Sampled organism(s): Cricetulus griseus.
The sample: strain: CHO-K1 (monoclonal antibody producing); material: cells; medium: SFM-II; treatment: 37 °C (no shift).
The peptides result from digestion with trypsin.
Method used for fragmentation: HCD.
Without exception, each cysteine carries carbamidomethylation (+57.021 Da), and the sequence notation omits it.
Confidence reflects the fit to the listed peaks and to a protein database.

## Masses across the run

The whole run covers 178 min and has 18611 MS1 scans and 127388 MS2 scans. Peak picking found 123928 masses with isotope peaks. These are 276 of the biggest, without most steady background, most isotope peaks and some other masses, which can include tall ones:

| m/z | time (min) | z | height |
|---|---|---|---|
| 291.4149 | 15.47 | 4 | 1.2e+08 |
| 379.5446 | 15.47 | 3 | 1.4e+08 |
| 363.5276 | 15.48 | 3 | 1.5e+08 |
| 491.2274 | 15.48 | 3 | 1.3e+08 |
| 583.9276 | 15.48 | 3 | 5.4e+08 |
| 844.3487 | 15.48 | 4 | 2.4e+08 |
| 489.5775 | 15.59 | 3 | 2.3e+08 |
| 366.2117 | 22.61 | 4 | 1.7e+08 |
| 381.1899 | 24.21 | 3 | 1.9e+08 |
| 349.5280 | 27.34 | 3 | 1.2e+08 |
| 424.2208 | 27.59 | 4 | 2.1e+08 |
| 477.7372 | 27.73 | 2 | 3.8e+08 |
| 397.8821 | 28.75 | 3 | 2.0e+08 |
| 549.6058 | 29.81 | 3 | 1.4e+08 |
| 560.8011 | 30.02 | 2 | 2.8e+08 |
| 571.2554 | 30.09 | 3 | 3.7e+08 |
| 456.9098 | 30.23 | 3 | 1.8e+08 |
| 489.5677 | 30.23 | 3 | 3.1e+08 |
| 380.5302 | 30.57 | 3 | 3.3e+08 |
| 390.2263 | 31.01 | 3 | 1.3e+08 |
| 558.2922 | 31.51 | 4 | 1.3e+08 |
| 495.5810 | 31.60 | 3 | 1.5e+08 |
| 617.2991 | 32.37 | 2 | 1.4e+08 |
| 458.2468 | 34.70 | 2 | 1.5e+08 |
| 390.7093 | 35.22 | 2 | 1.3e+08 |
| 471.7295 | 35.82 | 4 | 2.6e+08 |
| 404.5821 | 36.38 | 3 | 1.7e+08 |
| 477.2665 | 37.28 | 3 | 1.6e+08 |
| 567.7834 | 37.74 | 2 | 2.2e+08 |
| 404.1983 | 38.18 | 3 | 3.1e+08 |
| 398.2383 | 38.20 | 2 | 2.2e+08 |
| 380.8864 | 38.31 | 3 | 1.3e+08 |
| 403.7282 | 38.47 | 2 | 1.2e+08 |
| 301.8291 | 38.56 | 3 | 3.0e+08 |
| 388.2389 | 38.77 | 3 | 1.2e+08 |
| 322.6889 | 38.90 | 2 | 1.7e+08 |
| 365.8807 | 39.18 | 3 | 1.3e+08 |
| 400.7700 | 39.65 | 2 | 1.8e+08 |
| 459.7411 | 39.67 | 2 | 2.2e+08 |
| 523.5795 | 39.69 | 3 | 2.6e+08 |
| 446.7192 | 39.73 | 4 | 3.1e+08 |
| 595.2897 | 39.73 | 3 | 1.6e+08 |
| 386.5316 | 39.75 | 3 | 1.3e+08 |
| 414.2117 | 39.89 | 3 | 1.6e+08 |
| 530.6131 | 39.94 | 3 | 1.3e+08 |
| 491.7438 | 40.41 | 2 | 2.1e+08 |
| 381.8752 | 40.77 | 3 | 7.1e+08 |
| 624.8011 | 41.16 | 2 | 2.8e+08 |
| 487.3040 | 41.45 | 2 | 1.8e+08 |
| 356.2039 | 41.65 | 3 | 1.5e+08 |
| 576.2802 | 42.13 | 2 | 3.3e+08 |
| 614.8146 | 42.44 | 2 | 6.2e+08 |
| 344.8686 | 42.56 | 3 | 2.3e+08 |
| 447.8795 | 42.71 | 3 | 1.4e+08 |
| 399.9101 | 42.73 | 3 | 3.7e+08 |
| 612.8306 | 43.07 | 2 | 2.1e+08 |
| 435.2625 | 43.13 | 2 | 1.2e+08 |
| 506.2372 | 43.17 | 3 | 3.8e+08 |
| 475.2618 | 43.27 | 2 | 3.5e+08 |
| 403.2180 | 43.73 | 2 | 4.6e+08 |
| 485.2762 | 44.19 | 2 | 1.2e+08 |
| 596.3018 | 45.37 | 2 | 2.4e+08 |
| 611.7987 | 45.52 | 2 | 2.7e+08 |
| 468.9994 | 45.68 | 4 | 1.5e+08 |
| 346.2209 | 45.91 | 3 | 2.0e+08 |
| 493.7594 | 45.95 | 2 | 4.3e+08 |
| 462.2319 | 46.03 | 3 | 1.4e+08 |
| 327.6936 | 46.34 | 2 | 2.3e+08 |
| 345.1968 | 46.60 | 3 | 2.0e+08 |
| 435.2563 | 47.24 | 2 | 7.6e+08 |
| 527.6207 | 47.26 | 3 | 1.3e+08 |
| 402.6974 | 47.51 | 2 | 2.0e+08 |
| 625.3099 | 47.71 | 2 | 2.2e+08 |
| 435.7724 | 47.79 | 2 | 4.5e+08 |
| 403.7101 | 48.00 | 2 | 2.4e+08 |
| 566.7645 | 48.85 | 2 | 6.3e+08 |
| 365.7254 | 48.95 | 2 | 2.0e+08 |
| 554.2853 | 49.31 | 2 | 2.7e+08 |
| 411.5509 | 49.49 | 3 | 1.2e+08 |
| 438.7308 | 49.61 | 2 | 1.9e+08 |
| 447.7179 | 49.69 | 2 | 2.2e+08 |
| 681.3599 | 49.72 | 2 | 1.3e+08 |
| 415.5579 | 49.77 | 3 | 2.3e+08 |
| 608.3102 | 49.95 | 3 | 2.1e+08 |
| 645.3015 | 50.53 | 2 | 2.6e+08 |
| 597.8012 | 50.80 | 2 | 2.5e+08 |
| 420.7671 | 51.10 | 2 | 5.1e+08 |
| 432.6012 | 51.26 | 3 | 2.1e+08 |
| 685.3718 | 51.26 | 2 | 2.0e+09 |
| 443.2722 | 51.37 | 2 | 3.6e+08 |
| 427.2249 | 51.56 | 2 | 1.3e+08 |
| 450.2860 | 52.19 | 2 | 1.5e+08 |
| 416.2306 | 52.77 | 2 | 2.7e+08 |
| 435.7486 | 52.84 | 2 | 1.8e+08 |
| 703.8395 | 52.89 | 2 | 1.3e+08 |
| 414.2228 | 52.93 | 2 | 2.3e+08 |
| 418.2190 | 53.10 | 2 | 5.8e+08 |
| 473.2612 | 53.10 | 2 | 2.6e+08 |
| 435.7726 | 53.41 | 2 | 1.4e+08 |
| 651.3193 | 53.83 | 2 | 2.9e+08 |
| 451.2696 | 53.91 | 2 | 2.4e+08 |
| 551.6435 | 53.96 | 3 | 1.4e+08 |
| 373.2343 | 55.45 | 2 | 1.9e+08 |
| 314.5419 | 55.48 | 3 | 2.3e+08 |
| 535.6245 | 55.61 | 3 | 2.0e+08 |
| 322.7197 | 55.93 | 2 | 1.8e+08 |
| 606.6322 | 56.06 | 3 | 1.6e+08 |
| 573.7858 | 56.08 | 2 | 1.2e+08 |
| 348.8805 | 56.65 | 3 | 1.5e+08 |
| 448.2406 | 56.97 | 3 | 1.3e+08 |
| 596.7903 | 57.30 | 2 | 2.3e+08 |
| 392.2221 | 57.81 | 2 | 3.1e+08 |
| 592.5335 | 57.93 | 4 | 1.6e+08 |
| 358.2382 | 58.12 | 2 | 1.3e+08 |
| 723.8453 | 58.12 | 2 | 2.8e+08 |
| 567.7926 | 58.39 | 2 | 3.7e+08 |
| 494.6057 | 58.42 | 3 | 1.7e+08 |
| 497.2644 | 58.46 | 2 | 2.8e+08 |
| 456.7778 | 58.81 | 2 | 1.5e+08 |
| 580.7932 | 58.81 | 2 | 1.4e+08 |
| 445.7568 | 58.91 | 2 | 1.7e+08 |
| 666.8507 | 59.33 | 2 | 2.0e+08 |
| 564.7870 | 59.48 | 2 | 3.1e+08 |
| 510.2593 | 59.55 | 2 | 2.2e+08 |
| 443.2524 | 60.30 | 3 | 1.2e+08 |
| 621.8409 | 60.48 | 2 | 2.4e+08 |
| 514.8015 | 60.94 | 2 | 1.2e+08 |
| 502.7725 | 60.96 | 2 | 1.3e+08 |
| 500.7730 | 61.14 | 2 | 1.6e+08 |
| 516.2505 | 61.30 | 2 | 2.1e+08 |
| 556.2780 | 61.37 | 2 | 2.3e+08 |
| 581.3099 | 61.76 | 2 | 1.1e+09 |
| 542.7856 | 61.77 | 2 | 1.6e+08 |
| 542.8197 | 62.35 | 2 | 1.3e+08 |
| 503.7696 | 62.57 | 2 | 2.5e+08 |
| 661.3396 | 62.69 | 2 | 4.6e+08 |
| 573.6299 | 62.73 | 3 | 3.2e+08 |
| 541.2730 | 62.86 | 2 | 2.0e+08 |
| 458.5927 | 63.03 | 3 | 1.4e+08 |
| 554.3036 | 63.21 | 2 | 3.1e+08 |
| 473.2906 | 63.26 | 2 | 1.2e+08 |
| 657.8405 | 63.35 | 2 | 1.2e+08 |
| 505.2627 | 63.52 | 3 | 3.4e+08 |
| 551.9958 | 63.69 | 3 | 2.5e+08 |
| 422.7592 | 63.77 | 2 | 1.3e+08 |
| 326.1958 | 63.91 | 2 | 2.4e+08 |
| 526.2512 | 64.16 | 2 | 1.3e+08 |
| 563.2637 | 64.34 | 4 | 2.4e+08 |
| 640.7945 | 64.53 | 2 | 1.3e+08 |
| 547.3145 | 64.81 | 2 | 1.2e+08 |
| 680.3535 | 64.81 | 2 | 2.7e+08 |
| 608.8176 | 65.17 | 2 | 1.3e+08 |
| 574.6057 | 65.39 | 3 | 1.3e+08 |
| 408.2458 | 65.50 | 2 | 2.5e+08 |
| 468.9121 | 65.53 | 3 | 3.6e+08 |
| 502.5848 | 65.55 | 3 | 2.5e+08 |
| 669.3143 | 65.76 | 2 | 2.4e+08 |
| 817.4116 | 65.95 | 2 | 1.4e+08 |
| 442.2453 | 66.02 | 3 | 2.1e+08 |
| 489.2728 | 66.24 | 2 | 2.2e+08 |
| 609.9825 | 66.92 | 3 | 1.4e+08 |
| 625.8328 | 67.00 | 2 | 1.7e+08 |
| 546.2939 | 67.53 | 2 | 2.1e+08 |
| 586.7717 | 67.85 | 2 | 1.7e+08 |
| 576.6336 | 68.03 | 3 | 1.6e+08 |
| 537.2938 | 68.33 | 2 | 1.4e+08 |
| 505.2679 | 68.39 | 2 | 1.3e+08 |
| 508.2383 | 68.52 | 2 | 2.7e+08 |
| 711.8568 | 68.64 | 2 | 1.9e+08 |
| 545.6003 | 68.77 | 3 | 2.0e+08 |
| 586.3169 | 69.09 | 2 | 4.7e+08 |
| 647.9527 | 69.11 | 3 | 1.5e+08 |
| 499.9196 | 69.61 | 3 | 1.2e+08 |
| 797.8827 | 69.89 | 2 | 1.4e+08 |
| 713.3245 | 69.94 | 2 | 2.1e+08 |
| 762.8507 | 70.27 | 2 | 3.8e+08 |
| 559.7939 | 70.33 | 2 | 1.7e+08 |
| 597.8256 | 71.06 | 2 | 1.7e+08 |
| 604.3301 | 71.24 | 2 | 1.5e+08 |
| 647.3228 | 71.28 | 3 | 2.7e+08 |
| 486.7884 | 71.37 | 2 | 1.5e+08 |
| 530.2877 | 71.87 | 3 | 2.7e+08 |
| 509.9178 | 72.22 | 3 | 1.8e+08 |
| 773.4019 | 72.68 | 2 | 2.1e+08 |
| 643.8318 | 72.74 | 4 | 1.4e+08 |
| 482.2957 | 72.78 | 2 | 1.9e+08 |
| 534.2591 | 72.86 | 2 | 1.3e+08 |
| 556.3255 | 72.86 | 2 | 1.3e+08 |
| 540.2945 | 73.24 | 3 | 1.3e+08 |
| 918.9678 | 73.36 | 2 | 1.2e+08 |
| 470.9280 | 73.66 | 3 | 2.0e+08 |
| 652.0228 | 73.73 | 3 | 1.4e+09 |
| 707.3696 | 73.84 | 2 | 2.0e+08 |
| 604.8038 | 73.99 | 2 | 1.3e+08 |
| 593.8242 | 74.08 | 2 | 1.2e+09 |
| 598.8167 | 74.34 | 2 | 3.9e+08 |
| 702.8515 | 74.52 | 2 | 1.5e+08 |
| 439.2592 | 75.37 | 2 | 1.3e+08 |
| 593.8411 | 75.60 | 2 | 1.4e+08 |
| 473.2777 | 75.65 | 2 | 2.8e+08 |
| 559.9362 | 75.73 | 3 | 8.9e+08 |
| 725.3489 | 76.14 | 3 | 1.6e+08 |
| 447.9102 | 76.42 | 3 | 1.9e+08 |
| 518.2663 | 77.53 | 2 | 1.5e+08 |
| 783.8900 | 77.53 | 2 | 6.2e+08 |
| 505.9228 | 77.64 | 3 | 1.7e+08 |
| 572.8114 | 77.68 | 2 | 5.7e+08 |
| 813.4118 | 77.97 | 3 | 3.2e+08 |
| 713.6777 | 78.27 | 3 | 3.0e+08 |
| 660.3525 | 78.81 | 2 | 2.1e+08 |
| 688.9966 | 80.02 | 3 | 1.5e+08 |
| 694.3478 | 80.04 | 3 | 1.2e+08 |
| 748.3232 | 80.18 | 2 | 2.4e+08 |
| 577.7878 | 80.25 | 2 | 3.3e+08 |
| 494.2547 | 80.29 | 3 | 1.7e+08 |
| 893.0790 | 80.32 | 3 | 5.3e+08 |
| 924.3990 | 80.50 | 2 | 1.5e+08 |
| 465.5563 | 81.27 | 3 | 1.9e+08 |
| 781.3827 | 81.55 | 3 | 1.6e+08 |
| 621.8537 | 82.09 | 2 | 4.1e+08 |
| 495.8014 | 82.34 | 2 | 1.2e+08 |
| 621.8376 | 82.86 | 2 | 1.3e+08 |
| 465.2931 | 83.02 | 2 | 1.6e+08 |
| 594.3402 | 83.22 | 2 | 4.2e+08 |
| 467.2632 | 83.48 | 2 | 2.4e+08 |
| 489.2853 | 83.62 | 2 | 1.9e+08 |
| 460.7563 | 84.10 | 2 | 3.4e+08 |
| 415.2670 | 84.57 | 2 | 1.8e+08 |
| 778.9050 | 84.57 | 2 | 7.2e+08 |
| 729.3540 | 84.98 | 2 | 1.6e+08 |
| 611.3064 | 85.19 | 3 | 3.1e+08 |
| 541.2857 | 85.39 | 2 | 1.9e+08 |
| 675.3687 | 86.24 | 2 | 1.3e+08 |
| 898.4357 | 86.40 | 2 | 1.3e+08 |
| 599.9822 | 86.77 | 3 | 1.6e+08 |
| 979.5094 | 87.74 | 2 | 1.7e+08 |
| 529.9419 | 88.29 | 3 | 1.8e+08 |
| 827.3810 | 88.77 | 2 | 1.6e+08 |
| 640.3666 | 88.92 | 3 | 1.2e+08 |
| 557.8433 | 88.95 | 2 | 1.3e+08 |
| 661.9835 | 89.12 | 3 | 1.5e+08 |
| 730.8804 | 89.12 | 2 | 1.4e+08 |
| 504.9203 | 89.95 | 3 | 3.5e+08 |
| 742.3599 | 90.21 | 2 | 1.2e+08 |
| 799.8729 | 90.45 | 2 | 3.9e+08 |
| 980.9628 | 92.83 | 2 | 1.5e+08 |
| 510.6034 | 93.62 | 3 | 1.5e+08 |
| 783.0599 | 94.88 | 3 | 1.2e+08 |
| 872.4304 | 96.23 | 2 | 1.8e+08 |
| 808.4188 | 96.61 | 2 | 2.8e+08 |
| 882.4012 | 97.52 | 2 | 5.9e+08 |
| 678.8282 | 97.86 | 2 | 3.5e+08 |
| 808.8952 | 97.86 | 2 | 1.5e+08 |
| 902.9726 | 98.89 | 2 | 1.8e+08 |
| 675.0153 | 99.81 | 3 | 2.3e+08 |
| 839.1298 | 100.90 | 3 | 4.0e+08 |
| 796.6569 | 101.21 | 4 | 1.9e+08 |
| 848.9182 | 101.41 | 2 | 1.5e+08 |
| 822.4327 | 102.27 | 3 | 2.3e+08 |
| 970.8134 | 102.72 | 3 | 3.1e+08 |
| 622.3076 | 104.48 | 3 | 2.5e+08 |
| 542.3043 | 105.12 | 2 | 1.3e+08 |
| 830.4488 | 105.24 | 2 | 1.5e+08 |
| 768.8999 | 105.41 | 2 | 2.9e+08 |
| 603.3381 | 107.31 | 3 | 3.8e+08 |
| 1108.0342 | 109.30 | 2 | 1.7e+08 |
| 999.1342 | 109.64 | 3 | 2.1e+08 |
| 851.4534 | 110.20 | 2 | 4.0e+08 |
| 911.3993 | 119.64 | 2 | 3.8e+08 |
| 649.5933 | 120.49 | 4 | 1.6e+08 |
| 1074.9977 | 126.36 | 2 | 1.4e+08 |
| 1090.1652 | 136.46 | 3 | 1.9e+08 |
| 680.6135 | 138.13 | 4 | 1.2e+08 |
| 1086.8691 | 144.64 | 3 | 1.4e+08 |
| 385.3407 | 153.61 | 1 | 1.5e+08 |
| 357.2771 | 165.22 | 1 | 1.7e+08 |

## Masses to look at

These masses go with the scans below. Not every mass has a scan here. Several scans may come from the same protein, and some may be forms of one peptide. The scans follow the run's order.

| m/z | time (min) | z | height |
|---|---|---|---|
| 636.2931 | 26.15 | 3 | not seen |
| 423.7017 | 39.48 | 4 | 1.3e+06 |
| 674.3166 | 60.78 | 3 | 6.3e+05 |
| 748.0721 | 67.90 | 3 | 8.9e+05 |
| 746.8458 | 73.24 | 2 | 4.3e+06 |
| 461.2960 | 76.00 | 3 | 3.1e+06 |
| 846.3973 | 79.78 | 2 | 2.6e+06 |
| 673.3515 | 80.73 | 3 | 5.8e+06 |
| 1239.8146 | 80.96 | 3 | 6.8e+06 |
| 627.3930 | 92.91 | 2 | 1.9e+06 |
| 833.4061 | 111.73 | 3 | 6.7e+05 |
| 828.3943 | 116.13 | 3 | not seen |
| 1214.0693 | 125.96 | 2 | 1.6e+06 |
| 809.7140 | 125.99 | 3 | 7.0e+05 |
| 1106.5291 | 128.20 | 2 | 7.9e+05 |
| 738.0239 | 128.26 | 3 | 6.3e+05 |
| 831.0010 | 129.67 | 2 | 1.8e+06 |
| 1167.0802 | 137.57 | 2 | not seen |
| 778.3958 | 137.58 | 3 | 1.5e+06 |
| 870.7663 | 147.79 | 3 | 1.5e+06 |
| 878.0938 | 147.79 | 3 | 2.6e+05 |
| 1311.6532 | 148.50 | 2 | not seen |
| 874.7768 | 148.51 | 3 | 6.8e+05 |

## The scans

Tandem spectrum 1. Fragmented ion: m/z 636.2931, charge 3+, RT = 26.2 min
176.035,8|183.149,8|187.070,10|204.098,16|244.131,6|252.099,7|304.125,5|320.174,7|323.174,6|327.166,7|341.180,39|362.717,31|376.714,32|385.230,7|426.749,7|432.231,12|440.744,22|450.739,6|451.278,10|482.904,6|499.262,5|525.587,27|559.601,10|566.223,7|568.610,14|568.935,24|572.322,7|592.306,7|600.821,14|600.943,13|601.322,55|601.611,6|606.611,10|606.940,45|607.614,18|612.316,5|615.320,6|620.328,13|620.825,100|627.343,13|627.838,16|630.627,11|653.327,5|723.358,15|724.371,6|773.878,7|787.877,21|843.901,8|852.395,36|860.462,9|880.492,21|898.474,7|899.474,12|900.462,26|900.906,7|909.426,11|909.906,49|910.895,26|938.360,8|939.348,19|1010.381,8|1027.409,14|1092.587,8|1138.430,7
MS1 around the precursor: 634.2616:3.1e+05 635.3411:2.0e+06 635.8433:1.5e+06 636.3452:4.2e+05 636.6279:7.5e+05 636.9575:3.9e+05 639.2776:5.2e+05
Proposed peptides:
1. RKPCPLQPDHTDEENA, secure, 99%
Protein: PCNA-associated factor (Pclaf, G3IFS3)
Fragment annotation: 187.070 = y2-17, 204.098 = y2, 320.174 = b5^2, 376.714 = b6^2, 432.231 = b7-17^2, 440.744 = b7^2, 566.223 = internal PDHTD, 615.320 = b10^2, 630.627 = prec-17^3, 723.358 = b12^2, 787.877 = b13^2, 843.901 = b14-17^2, 852.395 = b14^2, 880.492 = b7, 900.906 = b15-17^2, 909.426 = b15^2, 1010.381 = y9-17, 1027.409 = y9, 1092.587 = b9, 1138.430 = y10-17

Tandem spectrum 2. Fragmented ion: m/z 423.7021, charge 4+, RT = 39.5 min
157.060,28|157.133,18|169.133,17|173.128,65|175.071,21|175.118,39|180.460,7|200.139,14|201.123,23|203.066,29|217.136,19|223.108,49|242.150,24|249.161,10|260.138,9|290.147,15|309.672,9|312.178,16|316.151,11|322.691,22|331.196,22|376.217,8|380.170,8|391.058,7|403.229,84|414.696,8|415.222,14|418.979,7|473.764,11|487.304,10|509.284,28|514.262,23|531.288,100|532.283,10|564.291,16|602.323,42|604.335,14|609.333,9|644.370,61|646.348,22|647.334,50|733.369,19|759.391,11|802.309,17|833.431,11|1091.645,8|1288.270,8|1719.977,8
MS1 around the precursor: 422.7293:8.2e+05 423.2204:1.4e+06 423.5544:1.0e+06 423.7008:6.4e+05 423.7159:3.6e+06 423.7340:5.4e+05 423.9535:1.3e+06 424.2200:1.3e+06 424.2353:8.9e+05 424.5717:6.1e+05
Proposed peptides:
1. QISQMADDTVAELDR, probable, 90%
Protein: Ribosome-recycling factor, mitochondrial (Mrrf, A0A9J7GAW3)
Fragment annotation: 175.118 = y1, 242.150 = b2, 290.147 = y2, 403.229 = y3, 514.262 = y4-18, 532.283 = y4

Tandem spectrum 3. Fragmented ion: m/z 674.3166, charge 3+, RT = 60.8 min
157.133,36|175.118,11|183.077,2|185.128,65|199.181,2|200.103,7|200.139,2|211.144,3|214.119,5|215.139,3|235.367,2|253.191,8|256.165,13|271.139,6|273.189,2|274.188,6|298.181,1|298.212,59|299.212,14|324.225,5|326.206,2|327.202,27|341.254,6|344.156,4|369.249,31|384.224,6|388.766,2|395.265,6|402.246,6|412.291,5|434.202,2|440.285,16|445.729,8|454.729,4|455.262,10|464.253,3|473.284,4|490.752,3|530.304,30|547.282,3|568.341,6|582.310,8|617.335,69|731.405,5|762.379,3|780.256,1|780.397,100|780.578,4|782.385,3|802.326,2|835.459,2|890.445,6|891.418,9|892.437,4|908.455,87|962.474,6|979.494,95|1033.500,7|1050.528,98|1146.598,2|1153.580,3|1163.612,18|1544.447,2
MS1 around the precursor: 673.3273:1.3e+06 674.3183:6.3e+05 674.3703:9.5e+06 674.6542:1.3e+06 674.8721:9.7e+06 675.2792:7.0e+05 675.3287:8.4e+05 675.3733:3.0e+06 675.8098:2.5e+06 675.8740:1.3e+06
Proposed peptides: no peptide assigned
Seems to contain ions of: ALIAAQYSGAQVR (2+, m/z 674.37): 175.118 = y1, 185.128 = b2, 274.188 = y2, 298.212 = b3, 369.249 = b4, 402.246 = y3, 440.285 = b5, 473.284 = y4, 530.304 = y5, 568.341 = b6, 617.335 = y6, 731.405 = b7, 780.397 = y7, 908.455 = y8, 979.494 = y9, 1050.528 = y10, 1163.612 = y11

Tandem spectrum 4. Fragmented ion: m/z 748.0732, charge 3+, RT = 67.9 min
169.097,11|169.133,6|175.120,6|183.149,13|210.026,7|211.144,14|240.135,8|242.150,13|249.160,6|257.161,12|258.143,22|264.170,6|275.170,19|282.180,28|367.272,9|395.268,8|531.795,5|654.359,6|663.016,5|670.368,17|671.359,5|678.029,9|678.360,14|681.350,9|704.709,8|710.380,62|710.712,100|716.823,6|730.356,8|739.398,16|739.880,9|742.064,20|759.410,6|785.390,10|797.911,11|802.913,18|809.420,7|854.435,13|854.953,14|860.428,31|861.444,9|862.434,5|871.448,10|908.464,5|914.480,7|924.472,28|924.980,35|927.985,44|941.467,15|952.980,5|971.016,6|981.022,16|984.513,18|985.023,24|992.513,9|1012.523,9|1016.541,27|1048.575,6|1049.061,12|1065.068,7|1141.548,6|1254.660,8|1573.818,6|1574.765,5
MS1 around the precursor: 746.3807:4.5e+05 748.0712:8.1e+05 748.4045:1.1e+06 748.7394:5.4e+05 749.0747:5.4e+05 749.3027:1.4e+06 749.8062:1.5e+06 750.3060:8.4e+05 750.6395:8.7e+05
Proposed peptides:
1. LPALKDSPTQEREELFIQK, secure, 99%
Protein: Serine/threonine-protein phosphatase 2A 56 kDa regulatory subunit (Ppp2r5d, A0A8C2LXC9)
Fragment annotation: 183.149 = a2, 211.144 = b2, 257.161 = y2-18, 258.143 = y2-17, 264.170 = b3-18, 275.170 = y2, 282.180 = b3, 367.272 = a4, 395.268 = b4, 531.795 = y8^2, 678.029 = y17^3, 678.360 = y17^3+i, 710.380 = y18^3, 710.712 = y18^3+i, 742.064 = prec-18^3, 759.410 = y12^2, 797.911 = b14^2, 802.913 = y13^2, 854.435 = b15^2, 860.428 = y14^2, 924.472 = y15^2, 924.980 = y15^2+i, 927.985 = b16^2, 981.022 = y16^2, 984.513 = b17^2, 985.023 = b17^2+i, 1016.541 = y17^2, 1048.575 = b18^2, 1065.068 = y18^2

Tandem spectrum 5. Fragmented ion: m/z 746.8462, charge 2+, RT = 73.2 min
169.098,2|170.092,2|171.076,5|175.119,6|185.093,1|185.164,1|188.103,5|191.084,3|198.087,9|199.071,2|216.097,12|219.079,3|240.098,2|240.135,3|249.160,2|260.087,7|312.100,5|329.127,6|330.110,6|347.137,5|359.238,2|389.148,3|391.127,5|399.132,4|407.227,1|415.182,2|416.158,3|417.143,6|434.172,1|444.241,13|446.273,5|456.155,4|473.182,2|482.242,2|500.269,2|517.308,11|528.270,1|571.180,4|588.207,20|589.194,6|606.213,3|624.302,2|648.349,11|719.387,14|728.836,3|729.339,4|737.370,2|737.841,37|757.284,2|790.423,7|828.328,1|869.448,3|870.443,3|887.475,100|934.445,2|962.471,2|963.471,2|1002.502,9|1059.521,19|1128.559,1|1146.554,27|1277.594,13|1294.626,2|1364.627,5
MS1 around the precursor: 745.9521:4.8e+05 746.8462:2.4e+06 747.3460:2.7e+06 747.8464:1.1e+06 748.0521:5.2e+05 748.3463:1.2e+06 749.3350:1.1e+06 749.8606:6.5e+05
Proposed peptides:
1. QSMSGDPAAMASALR, secure, 99%
Protein: Mannose-6-phosphate isomerase (Mpi, G3I837)
Fragment annotation: 169.098 = internal PA, 175.119 = y1, 188.103 = a2, 191.084 = internal SM-28, 198.087 = b2-18, 199.071 = b2-17, 216.097 = b2, 219.079 = internal SM, 240.135 = internal PAA, 260.087 = internal SGD, 329.127 = b3-18, 330.110 = b3-17, 347.137 = b3, 359.238 = y3, 391.127 = internal MSGD, 416.158 = b4-18, 417.143 = b4-17, 434.172 = b4, 444.241 = y9^2, 446.273 = y4, 473.182 = b5-18, 517.308 = y5, 588.207 = b6-18, 589.194 = b6-17, 606.213 = b6, 648.349 = y6, 719.387 = y7, 737.841 = prec-18^2, 757.284 = b8-17, 790.423 = y8, 870.443 = y9-17, 887.475 = y9, 1002.502 = y10, 1059.521 = y11, 1146.554 = y12, 1277.594 = y13, 1364.627 = y14

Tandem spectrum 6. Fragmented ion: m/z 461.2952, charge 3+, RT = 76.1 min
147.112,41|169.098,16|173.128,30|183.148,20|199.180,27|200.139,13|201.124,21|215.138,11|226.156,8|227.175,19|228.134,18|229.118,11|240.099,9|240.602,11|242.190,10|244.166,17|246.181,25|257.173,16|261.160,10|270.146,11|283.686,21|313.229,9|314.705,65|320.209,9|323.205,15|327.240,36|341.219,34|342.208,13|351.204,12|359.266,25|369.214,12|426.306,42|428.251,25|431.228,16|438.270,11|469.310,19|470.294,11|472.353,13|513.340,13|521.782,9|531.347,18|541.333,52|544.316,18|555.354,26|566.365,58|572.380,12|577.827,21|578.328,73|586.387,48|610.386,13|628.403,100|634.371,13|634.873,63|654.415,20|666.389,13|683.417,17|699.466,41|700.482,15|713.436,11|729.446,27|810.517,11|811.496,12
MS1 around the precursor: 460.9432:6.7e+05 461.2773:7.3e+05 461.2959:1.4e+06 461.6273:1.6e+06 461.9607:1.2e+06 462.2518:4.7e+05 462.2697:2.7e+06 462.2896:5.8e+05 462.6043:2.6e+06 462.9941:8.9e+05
Proposed peptides:
1. KVVVEQLNLLVK, secure, 99%
Protein: Mannose-6-phosphate isomerase (Mpi, G3I837)
Fragment annotation: 147.112 = y1, 246.181 = y2, 327.240 = b3, 341.219 = internal LNL, 342.208 = b6^2, 359.266 = y3, 426.306 = b4, 472.353 = y4, 555.354 = b5, 586.387 = y5, 666.389 = b6-17, 683.417 = b6, 699.466 = y6, 810.517 = y7-17
Likely co-fragmented peptide: AKDLIITPATVLK (3+, m/z 461.63): 200.139 = b2, 428.251 = b4, 531.347 = y5, 541.333 = b5, 628.403 = y6, 654.415 = b6, 729.446 = y7

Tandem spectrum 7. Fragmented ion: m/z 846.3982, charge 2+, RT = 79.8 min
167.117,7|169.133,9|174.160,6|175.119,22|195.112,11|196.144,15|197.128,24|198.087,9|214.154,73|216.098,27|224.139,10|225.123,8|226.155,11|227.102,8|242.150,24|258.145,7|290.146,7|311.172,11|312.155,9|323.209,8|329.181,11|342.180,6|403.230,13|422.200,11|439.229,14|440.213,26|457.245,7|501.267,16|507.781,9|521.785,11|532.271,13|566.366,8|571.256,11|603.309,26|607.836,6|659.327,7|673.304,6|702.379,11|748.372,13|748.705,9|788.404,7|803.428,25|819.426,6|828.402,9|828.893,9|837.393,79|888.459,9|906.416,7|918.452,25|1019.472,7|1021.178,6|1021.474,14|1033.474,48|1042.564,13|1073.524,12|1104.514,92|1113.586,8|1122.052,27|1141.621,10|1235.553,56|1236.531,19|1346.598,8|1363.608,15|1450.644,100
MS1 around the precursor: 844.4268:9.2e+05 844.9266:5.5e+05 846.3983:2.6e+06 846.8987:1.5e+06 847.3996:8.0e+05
The same neutral mass as scan 2, at another charge, but 40 min later. Shared peaks include that scan's b2, y1, y2, y3 and y4.
Proposed peptides:
1. QISQMADDTVAELDR, secure, 99%
Protein: Ribosome-recycling factor, mitochondrial (Mrrf, A0A9J7GAW3)
Fragment annotation: 175.119 = y1, 198.087 = internal SQ-18, 214.154 = a2, 216.098 = internal SQ, 224.139 = b2-18, 225.123 = b2-17, 242.150 = b2, 290.146 = y2, 311.172 = b3-18, 312.155 = b3-17, 329.181 = b3, 403.230 = y3, 439.229 = b4-18, 440.213 = b4-17, 457.245 = b4, 532.271 = y4, 571.256 = b5-17, 603.309 = y5, 659.327 = b6, 673.304 = y12-18^2, 702.379 = y6, 803.428 = y7, 837.393 = prec-18^2, 918.452 = y8, 1033.474 = y9, 1104.514 = y10, 1235.553 = y11, 1346.598 = y12-17, 1363.608 = y12, 1450.644 = y13

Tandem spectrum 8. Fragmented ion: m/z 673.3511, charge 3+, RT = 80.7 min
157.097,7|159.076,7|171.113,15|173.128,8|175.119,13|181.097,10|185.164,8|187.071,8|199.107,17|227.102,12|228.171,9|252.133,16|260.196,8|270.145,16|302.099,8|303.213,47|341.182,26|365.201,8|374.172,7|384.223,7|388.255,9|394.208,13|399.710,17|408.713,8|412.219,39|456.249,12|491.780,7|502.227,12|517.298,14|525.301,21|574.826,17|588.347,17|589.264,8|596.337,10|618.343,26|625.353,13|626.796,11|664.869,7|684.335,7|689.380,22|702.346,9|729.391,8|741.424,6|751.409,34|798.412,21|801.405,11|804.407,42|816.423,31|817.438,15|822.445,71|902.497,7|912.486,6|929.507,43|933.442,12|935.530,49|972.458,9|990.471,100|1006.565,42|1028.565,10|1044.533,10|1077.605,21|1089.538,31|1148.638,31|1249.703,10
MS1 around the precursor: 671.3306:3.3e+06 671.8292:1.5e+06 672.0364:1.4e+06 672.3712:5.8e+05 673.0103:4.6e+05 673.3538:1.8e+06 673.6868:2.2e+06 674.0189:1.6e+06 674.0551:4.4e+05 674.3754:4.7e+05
Proposed peptides:
1. KVPEFQSLVGEDATEQLK, secure, 99%
Protein: Mannose-6-phosphate isomerase (Mpi, G3I837)
Fragment annotation: 228.171 = b2, 260.196 = y2, 302.099 = internal GED, 365.201 = b6^2, 374.172 = internal PEF, 388.255 = y3, 399.710 = b7-18^2, 408.713 = b7^2, 456.249 = b8-18^2, 502.227 = internal PEFQ, 517.298 = y4, 589.264 = internal PEFQS, 618.343 = y5, 689.380 = y6, 702.346 = internal PEFQSL, 729.391 = b6, 798.412 = b7-18, 804.407 = y7, 816.423 = b7, 912.486 = b8-17, 929.507 = b8, 933.442 = y8, 972.458 = y9-18, 990.471 = y9, 1028.565 = b9, 1089.538 = y10

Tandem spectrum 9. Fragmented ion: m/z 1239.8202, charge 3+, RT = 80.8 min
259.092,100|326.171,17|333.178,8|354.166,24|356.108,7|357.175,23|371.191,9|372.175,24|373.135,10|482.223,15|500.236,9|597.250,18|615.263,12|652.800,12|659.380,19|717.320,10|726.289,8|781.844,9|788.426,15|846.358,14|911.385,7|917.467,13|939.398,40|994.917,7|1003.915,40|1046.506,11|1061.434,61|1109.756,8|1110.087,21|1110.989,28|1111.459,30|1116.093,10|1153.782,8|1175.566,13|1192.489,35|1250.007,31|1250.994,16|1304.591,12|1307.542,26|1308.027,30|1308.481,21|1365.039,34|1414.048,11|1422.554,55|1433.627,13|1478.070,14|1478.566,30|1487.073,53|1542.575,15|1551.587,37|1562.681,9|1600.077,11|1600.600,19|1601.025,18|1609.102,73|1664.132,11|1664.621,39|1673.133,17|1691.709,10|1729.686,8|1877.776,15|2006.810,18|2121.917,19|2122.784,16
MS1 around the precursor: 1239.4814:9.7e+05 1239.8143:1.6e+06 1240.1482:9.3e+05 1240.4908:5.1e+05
Proposed peptides: no confident match

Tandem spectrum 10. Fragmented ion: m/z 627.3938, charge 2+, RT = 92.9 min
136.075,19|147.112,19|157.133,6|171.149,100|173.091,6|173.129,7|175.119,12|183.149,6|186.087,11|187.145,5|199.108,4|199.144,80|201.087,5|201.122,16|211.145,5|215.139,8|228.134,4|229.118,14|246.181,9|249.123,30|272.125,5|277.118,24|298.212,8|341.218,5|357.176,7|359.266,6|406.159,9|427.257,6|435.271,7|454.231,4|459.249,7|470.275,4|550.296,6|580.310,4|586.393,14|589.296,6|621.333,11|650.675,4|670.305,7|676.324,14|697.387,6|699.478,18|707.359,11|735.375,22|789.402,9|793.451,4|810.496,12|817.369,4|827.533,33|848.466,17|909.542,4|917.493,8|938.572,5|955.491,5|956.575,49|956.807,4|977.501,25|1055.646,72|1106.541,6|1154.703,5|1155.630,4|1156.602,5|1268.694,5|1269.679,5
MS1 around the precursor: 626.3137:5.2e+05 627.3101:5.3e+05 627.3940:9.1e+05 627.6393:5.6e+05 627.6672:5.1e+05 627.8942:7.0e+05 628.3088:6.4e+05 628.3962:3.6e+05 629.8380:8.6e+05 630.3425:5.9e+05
Relative to scan 6, the neutral mass is about 128.09 Da lighter. Shared peaks include that scan's y1, y2, y3, y5 and y6. Moved by the same mass: that scan's b3 to 199.144 (b2 here), b4 to 298.212 (b3 here), b5 to 427.257 (b4 here).
Proposed peptides:
1. VVVEQLNLLVK, secure, 99%
Protein: Mannose-6-phosphate isomerase (Mpi, G3I837)
Fragment annotation: 147.112 = y1, 171.149 = a2, 199.144 = b2, 201.122 = internal VE-28, 228.134 = internal LN, 229.118 = internal VE, 246.181 = y2, 298.212 = b3, 341.218 = internal LNL, 357.176 = internal VEQ, 359.266 = y3, 427.257 = b4, 470.275 = y8-17^2, 586.393 = y5, 699.478 = y6, 827.533 = y7, 938.572 = y8-18, 956.575 = y8, 1055.646 = y9, 1154.703 = y10
Likely co-fragmented peptide: FEELNADLFR (2+, m/z 627.30): 175.119 = y1, 277.118 = b2, 406.159 = b3, 435.271 = y3, 550.296 = y4, 621.333 = y5, 735.375 = y6, 848.466 = y7, 977.501 = y8, 1106.541 = y9

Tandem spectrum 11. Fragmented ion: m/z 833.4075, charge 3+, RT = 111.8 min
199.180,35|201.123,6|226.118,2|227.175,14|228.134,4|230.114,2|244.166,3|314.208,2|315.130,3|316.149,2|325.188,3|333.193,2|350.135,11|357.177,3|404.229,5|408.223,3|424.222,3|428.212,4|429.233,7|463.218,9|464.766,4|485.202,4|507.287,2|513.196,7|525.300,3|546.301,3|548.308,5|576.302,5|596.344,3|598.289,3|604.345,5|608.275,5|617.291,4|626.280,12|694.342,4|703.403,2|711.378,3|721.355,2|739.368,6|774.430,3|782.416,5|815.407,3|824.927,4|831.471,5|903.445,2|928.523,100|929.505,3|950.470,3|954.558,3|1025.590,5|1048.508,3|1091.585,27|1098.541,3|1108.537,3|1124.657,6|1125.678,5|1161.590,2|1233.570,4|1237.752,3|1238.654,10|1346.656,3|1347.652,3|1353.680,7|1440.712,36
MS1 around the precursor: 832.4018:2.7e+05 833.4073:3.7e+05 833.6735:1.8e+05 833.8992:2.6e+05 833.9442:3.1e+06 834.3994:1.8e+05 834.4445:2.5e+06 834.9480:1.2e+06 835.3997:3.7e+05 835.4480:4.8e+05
Proposed peptides: no peptide assigned

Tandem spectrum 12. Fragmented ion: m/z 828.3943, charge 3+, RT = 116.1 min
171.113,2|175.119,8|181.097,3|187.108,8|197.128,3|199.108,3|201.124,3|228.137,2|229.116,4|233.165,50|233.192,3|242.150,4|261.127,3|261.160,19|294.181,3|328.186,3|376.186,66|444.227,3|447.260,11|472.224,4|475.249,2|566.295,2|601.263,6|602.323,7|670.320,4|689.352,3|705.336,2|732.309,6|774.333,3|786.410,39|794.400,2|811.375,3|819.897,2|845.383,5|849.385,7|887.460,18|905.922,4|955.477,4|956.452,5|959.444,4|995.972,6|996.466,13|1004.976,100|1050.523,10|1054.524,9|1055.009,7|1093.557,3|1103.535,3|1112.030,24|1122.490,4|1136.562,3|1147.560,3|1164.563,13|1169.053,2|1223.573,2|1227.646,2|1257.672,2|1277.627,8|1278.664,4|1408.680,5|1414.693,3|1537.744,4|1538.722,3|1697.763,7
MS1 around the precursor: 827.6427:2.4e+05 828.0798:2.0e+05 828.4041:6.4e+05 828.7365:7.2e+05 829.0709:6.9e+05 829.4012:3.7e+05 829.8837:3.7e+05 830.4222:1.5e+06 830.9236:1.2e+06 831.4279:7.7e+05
Proposed peptides:
1. FIDVPTLCEMLNYTPSPSKDR, probable, 90%
Protein: Mannose-6-phosphate isomerase (Mpi, G3I837)
Fragment annotation: 171.113 = internal PT-28, 175.119 = y1, 181.097 = internal PT-18, 197.128 = internal VP, 199.108 = internal PT, 201.124 = internal ID-28, 229.116 = internal ID, 233.165 = a2, 261.160 = b2, 328.186 = internal IDV, 376.186 = b3, 444.227 = y8^2, 447.260 = a4, 472.224 = internal PTLC, 475.249 = b4, 601.263 = internal PTLCE, 602.323 = y5, 689.352 = y6, 732.309 = internal PTLCEM, 786.410 = y7, 849.385 = y14^2, 887.460 = y8, 905.922 = y15^2, 956.452 = y16^2, 995.972 = y17-18^2, 996.466 = y17-17^2, 1004.976 = y17^2, 1050.523 = y9, 1054.524 = y18^2, 1112.030 = y19^2, 1147.560 = y10-17, 1164.563 = y10, 1277.627 = y11, 1408.680 = y12, 1537.744 = y13, 1697.763 = b14

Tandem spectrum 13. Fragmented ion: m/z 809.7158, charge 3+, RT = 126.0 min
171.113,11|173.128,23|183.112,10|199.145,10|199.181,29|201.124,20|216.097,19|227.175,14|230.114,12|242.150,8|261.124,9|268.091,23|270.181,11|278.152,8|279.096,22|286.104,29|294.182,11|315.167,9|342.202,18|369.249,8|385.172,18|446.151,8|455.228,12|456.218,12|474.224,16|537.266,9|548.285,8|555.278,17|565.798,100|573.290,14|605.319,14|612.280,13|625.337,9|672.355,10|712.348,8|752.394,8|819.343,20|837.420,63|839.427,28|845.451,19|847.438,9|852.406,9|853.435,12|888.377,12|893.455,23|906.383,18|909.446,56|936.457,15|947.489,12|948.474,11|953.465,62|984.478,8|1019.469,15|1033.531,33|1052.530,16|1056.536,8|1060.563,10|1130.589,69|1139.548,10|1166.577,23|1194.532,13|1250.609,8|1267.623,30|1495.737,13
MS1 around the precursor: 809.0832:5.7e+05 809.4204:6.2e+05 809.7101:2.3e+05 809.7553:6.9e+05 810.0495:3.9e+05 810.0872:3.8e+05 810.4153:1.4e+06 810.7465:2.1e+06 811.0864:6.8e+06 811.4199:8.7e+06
Proposed peptides:
1. SQDDPYLSIYDPPVPDFTVMK, secure, 99%
Protein: Mannose-6-phosphate isomerase (Mpi, G3I837)
Fragment annotation: 216.097 = b2, 261.124 = y2-17, 278.152 = y2, 294.182 = internal PPV, 446.151 = b4, 565.798 = y10^2, 625.337 = y5, 819.343 = b7, 837.420 = y7, 888.377 = b8-18, 906.383 = b8, 1019.469 = b9, 1033.531 = y9, 1130.589 = y10
Likely co-fragmented peptide: DSTVAVVVYDITNVNSFQQTTK (3+, m/z 810.41): 573.290 = b6, 672.355 = b7, 752.394 = y6, 839.427 = y7, 953.465 = y8, 1052.530 = y9, 1166.577 = y10, 1267.623 = y11, 1495.737 = y13

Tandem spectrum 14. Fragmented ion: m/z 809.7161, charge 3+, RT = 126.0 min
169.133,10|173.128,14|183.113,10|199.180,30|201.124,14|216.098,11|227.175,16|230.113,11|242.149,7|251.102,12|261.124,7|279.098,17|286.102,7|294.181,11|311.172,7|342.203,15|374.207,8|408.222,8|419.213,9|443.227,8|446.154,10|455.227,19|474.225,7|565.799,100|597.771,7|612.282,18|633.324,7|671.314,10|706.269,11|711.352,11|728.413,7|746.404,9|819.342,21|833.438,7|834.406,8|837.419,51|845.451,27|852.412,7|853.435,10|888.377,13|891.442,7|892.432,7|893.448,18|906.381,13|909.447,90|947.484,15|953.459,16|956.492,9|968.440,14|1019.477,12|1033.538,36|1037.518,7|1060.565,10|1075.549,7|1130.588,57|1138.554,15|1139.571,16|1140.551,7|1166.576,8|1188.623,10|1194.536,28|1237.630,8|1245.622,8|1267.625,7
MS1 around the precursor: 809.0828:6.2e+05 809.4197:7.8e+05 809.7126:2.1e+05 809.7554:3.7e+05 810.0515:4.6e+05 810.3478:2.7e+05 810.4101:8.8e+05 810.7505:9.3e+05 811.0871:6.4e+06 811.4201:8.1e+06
The same precursor as scan 13 and at about the same time. Recurring here: scan 13's b4, b7, b8, b9, y7, y9, y10 and y10^2.
Proposed peptides:
1. SQDDPYLSIYDPPVPDFTVMK, secure, 99%
Protein: Mannose-6-phosphate isomerase (Mpi, G3I837)
Fragment annotation: 216.098 = b2, 261.124 = y2-17, 374.207 = internal PYL, 419.213 = y7^2, 446.154 = b4, 565.799 = y10^2, 706.269 = b6, 819.342 = b7, 837.419 = y7, 888.377 = b8-18, 906.381 = b8, 1019.477 = b9, 1033.538 = y9, 1130.588 = y10, 1245.622 = y11
Likely co-fragmented peptide: LLDFGSLSNLQVTQPTVGM(+15.99)NFK (3+, m/z 809.09): 227.175 = b2, 294.181 = y2, 342.203 = b3, 408.222 = y3, 612.282 = y5, 633.324 = b6, 711.352 = y6, 746.404 = b7, 833.438 = b8, 909.447 = y8, 947.484 = b9, 1060.565 = b10, 1138.554 = y10, 1188.623 = b11, 1237.630 = y11

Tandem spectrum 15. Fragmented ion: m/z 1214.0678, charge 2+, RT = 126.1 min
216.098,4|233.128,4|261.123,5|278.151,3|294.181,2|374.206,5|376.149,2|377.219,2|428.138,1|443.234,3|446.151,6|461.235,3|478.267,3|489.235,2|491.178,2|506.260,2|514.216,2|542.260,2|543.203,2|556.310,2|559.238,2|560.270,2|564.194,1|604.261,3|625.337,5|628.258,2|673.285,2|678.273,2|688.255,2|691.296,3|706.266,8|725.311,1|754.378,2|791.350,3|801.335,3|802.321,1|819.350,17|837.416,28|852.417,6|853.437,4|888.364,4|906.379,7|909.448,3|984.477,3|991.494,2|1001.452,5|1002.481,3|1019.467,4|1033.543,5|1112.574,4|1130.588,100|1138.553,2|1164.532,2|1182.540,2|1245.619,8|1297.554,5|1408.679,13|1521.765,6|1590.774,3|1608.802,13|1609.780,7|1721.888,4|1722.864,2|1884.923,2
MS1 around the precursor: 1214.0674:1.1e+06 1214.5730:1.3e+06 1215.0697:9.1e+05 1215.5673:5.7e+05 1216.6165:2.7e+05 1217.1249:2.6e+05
The same neutral mass as scan 13, at another charge and at about the same time. Recurring here: that scan's b7, b8, b9, y2, y5, y7, y9 and y10.
Proposed peptides:
1. SQDDPYLSIYDPPVPDFTVMK, secure, 99%
Protein: Mannose-6-phosphate isomerase (Mpi, G3I837)
Fragment annotation: 216.098 = b2, 261.123 = y2-17, 278.151 = y2, 294.181 = internal PPV, 374.206 = internal PYL, 376.149 = internal DPY, 377.219 = y3, 428.138 = b4-18, 446.151 = b4, 461.235 = y4-17, 478.267 = y4, 489.235 = internal DPYL, 491.178 = internal DDPY, 506.260 = internal PPVPD, 543.203 = b5, 560.270 = internal PDFTV, 625.337 = y5, 678.273 = a6, 688.255 = b6-18, 706.266 = b6, 791.350 = a7, 801.335 = b7-18, 802.321 = b7-17, 819.350 = b7, 837.416 = y7, 888.364 = b8-18, 906.379 = b8, 991.494 = y17^2, 1001.452 = b9-18, 1019.467 = b9, 1033.543 = y9, 1112.574 = y10-18, 1130.588 = y10, 1164.532 = b10-18, 1182.540 = b10, 1245.619 = y11, 1297.554 = b11, 1408.679 = y12, 1521.765 = y13, 1590.774 = y14-18, 1608.802 = y14, 1721.888 = y15, 1884.923 = y16

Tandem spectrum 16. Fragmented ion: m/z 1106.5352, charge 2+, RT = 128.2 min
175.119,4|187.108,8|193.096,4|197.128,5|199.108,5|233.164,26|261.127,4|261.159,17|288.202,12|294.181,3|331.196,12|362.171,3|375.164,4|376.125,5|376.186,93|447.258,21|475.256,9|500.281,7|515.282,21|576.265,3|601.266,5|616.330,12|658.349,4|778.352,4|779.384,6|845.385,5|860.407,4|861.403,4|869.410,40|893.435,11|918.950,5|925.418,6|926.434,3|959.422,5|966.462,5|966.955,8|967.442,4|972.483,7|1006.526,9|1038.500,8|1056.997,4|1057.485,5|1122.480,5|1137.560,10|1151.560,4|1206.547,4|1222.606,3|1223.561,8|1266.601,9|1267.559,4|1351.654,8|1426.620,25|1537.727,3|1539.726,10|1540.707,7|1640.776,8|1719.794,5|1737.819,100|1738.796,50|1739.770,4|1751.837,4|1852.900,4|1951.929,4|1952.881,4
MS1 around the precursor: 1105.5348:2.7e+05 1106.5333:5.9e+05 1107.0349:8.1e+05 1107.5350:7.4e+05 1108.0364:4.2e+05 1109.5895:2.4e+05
Compared with scan 12, the neutral mass is about 271.11 Da lighter. Shared peaks include that scan's b2, b3 and b4. Moved by the same mass, divided by the ion's charge: scan 12's y11 to 1006.526 (y9 here), y12 to 1137.560 (y10 here), y17^2 to 869.410 (y15^2 here), y18^2 to 918.950 (y16^2 here).
Proposed peptides:
1. FIDVPTLCEMLNYTPSPSK, secure, 99%
Protein: Mannose-6-phosphate isomerase (Mpi, G3I837)
Fragment annotation: 199.108 = internal PT, 233.164 = a2, 261.159 = b2, 331.196 = y3, 362.171 = internal YTP, 376.186 = b3, 447.258 = a4, 475.256 = b4, 515.282 = y5, 601.266 = internal PTLCE, 616.330 = y6, 779.384 = y7, 860.407 = y15-18^2, 869.410 = y15^2, 893.435 = y8, 918.950 = y16^2, 967.442 = y17-18^2, 1006.526 = y9, 1057.485 = b9-18, 1137.560 = y10, 1206.547 = b10, 1266.601 = y11, 1426.620 = y12, 1539.726 = y13, 1640.776 = y14, 1719.794 = y15-18, 1737.819 = y15, 1951.929 = y17
Likely co-fragmented peptide: VPYTDDGLEAIIFTAQGDMR (2+, m/z 1106.53): 175.119 = y1, 197.128 = b2, 576.265 = b5, 778.352 = y7, 861.403 = b8, 925.418 = y8, 1038.500 = y9

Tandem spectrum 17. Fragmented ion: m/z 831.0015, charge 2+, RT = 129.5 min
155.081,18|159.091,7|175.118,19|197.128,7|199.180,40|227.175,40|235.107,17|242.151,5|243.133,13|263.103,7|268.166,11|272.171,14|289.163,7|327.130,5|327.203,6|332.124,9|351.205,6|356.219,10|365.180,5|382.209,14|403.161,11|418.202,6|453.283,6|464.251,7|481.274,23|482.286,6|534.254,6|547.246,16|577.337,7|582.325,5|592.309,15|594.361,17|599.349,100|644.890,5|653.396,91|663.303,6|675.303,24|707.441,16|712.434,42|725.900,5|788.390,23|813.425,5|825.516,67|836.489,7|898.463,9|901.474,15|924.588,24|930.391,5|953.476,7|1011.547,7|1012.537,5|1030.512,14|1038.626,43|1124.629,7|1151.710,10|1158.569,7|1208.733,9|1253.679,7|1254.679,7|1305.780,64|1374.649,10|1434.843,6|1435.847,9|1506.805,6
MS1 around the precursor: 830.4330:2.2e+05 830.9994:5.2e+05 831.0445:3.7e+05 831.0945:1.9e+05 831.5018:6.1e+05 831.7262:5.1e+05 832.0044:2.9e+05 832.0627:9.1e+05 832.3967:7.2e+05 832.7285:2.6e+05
Proposed peptides:
1. ILEPGLNVLIPVLDR, secure, 99%
Protein: Stomatin-like protein 2, mitochondrial (Stoml2, A0A9J7FG60)
Fragment annotation: 155.081 = internal PG, 175.118 = y1, 197.128 = internal PV, 199.180 = a2, 227.175 = b2, 243.133 = internal LE, 268.166 = internal PGL, 327.203 = internal LNV, 356.219 = b3, 382.209 = internal PGLN, 481.274 = internal PGLNV, 582.325 = y5-17, 594.361 = internal PGLNVL, 599.349 = y5, 644.890 = y12-17^2, 653.396 = y12^2, 712.434 = y6, 825.516 = y7, 836.489 = b8, 924.588 = y8, 1038.626 = y9, 1151.710 = y10, 1208.733 = y11, 1305.780 = y12, 1434.843 = y13, 1435.847 = y13+i
Likely co-fragmented peptide: DFSALESQLQDTQELLQEENR (3+, m/z 831.73): 263.103 = b2, 289.163 = y2, 418.202 = y3, 534.254 = b5, 547.246 = y4, 675.303 = y5, 788.390 = y6, 901.474 = y7, 1030.512 = y8, 1158.569 = y9, 1374.649 = y11

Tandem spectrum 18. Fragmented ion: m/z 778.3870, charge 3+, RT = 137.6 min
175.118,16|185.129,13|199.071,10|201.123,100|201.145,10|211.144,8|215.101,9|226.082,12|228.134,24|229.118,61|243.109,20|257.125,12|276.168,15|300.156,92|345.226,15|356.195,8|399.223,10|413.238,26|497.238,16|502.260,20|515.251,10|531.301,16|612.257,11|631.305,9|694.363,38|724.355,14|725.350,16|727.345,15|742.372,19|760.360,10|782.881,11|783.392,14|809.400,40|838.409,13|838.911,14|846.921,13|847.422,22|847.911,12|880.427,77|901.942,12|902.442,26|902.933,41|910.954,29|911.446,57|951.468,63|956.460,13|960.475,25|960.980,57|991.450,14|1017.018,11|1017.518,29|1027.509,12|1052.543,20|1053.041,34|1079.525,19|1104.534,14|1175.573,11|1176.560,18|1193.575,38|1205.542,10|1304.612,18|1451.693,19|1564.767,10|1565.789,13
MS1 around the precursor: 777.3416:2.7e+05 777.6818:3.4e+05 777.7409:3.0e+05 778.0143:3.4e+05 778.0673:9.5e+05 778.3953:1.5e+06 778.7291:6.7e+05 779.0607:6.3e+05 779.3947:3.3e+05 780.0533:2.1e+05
Proposed peptides:
1. ESLNANIVDAINQAADYWGIR, secure, 99%
Protein: Stomatin-like protein 2, mitochondrial (Stoml2, A0A9J7FG60)
Fragment annotation: 175.118 = y1, 199.071 = b2-18, 300.156 = internal DAI, 345.226 = y3, 356.195 = internal INQ, 399.223 = internal IVDA, 497.238 = b5-18, 515.251 = b5, 531.301 = y4, 612.257 = b6-17, 694.363 = y5, 724.355 = b7-18, 725.350 = b7-17, 742.372 = b7, 809.400 = y6, 880.427 = y7, 951.468 = y8, 956.460 = b9, 1027.509 = b10, 1079.525 = y9, 1175.573 = y10-18, 1176.560 = y10-17, 1193.575 = y10

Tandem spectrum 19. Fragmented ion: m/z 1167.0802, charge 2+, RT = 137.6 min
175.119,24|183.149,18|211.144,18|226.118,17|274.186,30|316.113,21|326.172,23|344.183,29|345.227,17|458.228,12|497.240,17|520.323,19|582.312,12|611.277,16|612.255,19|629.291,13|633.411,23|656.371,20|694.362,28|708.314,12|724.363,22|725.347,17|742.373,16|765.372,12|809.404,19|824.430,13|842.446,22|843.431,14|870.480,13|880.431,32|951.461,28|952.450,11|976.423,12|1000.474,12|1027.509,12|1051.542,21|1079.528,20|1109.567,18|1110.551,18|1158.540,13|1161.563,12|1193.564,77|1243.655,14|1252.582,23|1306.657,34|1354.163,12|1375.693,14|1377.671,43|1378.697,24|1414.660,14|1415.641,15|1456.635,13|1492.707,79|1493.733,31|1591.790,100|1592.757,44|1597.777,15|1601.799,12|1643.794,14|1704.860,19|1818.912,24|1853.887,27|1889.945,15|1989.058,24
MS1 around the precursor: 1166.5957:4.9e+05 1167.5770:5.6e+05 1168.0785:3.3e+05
Same neutral mass as scan 18, in a different charge state and at about the same time. Shared peaks include that scan's y1, y3, y5, y6, y7, y8, y9 and y10.
Proposed peptides:
1. ESLNANIVDAINQAADYWGIR, secure, 99%
Protein: Stomatin-like protein 2, mitochondrial (Stoml2, A0A9J7FG60)
Fragment annotation: 175.119 = y1, 345.227 = y3, 497.240 = b5-18, 611.277 = b6-18, 612.255 = b6-17, 629.291 = b6, 694.362 = y5, 724.363 = b7-18, 725.347 = b7-17, 742.373 = b7, 809.404 = y6, 824.430 = b8-17, 880.431 = y7, 951.461 = y8, 1027.509 = b10, 1079.528 = y9, 1193.564 = y10, 1306.657 = y11, 1377.671 = y12, 1492.707 = y13, 1591.790 = y14, 1704.860 = y15, 1818.912 = y16, 1889.945 = y17

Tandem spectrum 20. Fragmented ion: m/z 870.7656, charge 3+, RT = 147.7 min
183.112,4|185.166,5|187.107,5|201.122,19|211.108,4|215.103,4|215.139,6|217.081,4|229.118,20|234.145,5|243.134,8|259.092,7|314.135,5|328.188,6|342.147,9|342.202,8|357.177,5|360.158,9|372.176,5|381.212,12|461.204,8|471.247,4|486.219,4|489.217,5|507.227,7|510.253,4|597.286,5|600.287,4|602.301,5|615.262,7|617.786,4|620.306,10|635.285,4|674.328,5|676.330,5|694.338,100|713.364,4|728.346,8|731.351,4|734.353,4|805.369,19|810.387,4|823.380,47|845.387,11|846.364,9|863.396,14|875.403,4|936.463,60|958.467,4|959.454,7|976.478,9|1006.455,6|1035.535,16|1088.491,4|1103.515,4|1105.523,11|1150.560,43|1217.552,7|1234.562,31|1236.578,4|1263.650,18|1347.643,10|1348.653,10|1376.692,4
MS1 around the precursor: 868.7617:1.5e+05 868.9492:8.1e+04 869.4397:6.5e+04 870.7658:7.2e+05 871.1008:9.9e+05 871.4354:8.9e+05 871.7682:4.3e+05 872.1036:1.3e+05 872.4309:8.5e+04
Proposed peptides:
1. EVMFLNELEEILDVIEPSEFSK, secure, 99%
Protein: Serine/threonine-protein phosphatase 2A 56 kDa regulatory subunit (Ppp2r5d, A0A8C2LXC9)
Fragment annotation: 187.107 = internal DV-28, 201.122 = a2, 211.108 = b2-18, 215.103 = internal DV, 215.139 = internal EL-28, 217.081 = internal SE, 229.118 = b2, 234.145 = y2, 243.134 = internal EL, 259.092 = internal EE, 314.135 = internal EPS, 328.188 = internal LDV, 342.147 = b3-18, 342.202 = internal ILD, 357.177 = internal LNE, 360.158 = b3, 372.176 = internal ELE, 381.212 = y3, 461.204 = internal PSEF, 471.247 = internal EILD, 486.219 = internal NELE, 489.217 = b4-18, 507.227 = b4, 510.253 = y4, 597.286 = y5, 602.301 = b5-18, 620.306 = b5, 676.330 = y6-18, 694.338 = y6, 734.353 = b6, 805.369 = y7-18, 823.380 = y7, 845.387 = b7-18, 846.364 = b7-17, 863.396 = b7, 936.463 = y8, 958.467 = b8-18, 959.454 = b8-17, 976.478 = b8, 1035.535 = y9, 1088.491 = b9-17, 1105.523 = b9, 1150.560 = y10, 1234.562 = b10, 1263.650 = y11, 1347.643 = b11, 1348.653 = b11+i

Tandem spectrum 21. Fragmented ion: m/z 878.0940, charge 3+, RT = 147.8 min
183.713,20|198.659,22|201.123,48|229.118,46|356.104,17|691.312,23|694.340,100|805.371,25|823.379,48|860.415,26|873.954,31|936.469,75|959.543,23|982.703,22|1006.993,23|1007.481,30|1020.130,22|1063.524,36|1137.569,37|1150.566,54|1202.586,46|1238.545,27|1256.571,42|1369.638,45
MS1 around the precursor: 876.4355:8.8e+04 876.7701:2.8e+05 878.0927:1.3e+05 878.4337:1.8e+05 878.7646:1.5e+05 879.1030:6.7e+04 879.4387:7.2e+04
Proposed peptides:
1. EVMFLNELEEILDVIEPSEFSK, carrying a sodium ion in place of a proton (+21.982 Da) at an undetermined site, uncertain, 40%
2. anything else, uncertain, 60%
Protein: Serine/threonine-protein phosphatase 2A 56 kDa regulatory subunit (Ppp2r5d, A0A8C2LXC9), if the peptide is right
Fragment annotation: 201.123 = a2, 229.118 = b2, 694.340 = y6, 805.371 = y7-18, 823.379 = y7, 936.469 = y8, 1006.993 = y17^2, 1063.524 = y18^2, 1150.566 = y10, 1202.586 = y20^2, 1238.545 = b10-18, 1256.571 = b10, 1369.638 = b11

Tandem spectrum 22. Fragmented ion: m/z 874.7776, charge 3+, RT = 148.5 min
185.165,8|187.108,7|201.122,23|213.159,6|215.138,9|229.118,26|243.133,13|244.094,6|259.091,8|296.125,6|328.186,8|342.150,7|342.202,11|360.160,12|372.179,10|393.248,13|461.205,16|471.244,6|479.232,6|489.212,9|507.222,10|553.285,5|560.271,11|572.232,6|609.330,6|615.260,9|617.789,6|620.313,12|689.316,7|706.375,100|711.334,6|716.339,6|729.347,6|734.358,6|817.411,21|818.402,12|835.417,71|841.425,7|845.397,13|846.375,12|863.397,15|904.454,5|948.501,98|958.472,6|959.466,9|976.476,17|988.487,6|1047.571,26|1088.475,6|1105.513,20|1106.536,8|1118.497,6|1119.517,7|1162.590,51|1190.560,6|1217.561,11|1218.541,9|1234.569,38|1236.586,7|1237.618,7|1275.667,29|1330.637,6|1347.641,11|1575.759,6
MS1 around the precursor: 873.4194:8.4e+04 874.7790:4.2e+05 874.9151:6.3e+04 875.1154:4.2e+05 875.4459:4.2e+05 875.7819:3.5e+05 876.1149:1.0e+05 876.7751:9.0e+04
Proposed peptides:
1. EVMFLNELEEILDVIEPSEFVK, secure, 99%
Protein: a variant or close relative of Serine/threonine-protein phosphatase 2A 56 kDa regulatory subunit (Ppp2r5d, A0A8C2LXC9)
Fragment annotation: 185.165 = internal VI-28, 201.122 = a2, 213.159 = internal VI, 215.138 = internal EL-28, 229.118 = b2, 243.133 = internal EL, 244.094 = internal NE, 259.091 = internal EE, 328.186 = internal LDV, 342.150 = b3-18, 342.202 = internal ILD, 360.160 = b3, 372.179 = internal ELE, 393.248 = y3, 461.205 = internal PSEF, 471.244 = internal EILD, 479.232 = a4, 489.212 = b4-18, 507.222 = b4, 560.271 = internal PSEFV, 609.330 = y5, 620.313 = b5, 706.375 = y6, 716.339 = b6-18, 734.358 = b6, 817.411 = y7-18, 818.402 = y7-17, 835.417 = y7, 845.397 = b7-18, 846.375 = b7-17, 863.397 = b7, 948.501 = y8, 958.472 = b8-18, 959.466 = b8-17, 976.476 = b8, 1047.571 = y9, 1105.513 = b9, 1162.590 = y10, 1217.561 = b10-17, 1234.569 = b10, 1275.667 = y11, 1330.637 = b11-17, 1347.641 = b11, 1575.759 = b13

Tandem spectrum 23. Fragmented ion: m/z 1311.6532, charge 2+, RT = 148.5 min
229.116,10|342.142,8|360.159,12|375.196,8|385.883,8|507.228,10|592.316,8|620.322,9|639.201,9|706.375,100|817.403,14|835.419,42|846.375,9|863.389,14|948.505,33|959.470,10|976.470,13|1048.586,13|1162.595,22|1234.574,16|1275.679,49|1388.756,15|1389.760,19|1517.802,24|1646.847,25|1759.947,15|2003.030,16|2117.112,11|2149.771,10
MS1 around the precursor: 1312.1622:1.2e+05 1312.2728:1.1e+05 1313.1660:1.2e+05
Same neutral mass as scan 22, at another charge and at about the same time. The peaks in common include scan 22's b7, b8, b10, y6, y7, y8, y10 and y11.
Proposed peptides:
1. EVMFLNELEEILDVIEPSEFVK, probable, 90%
Protein: a variant or close relative of Serine/threonine-protein phosphatase 2A 56 kDa regulatory subunit (Ppp2r5d, A0A8C2LXC9)
Fragment annotation: 229.116 = b2, 342.142 = b3-18, 360.159 = b3, 507.228 = b4, 592.316 = a5, 620.322 = b5, 706.375 = y6, 817.403 = y7-18, 835.419 = y7, 846.375 = b7-17, 863.389 = b7, 948.505 = y8, 959.470 = b8-17, 976.470 = b8, 1162.595 = y10, 1234.574 = b10, 1275.679 = y11, 1388.756 = y12, 1389.760 = y12+i, 1517.802 = y13, 1646.847 = y14, 1759.947 = y15, 2003.030 = y17

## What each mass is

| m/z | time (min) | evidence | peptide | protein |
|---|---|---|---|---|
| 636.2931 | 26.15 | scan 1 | RKPCPLQPDHTDEENA | Pclaf |
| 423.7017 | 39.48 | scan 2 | QISQMADDTVAELDR | Mrrf |
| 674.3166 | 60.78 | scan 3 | unknown | - |
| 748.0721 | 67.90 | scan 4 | LPALKDSPTQEREELFIQK | Ppp2r5d |
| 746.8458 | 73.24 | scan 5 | QSMSGDPAAMASALR | Mpi |
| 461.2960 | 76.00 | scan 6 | KVVVEQLNLLVK | Mpi |
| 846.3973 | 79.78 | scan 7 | QISQMADDTVAELDR | Mrrf |
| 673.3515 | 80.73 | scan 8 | KVPEFQSLVGEDATEQLK | Mpi |
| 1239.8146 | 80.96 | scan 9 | unknown | - |
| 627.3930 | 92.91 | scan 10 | VVVEQLNLLVK | Mpi |
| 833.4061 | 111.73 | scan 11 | unknown | - |
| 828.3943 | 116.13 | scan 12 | FIDVPTLCEMLNYTPSPSKDR | Mpi |
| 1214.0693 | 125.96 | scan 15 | SQDDPYLSIYDPPVPDFTVMK | Mpi |
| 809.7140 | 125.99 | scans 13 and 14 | SQDDPYLSIYDPPVPDFTVMK | Mpi |
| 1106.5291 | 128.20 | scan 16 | FIDVPTLCEMLNYTPSPSK | Mpi |
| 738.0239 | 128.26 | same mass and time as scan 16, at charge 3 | FIDVPTLCEMLNYTPSPSK | Mpi |
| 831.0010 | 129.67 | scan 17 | ILEPGLNVLIPVLDR | Stoml2 |
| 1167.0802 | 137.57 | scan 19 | ESLNANIVDAINQAADYWGIR | Stoml2 |
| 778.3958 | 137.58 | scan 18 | ESLNANIVDAINQAADYWGIR | Stoml2 |
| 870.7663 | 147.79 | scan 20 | EVMFLNELEEILDVIEPSEFSK | Ppp2r5d |
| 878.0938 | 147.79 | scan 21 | EVMFLNELEEILDVIEPSEFSK plus a sodium ion in place of a proton (+21.982 Da), site not determined (only a guess) | Ppp2r5d, if the peptide is right |
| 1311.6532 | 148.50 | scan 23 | EVMFLNELEEILDVIEPSEFVK | a variant or close relative of Ppp2r5d |
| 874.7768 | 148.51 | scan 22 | EVMFLNELEEILDVIEPSEFVK | a variant or close relative of Ppp2r5d |

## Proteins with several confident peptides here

- Scans 4, 20, 22 and 23: 3 peptides of Serine/threonine-protein phosphatase 2A 56 kDa regulatory subunit (Ppp2r5d, A0A8C2LXC9) or of its close relatives. Scan 21 may belong here too.
- Scans 5, 6, 8, 10, 12, 13, 14, 15 and 16: 7 peptides of Mannose-6-phosphate isomerase (Mpi, G3I837). These scans cover residues 163-195, 207-218, 302-322 and 329-349 of its 423 residues.
- Scans 17, 18 and 19: 2 peptides of Stomatin-like protein 2, mitochondrial (Stoml2, A0A9J7FG60). These scans cover residues 58-72 and 151-171 of its 353 residues.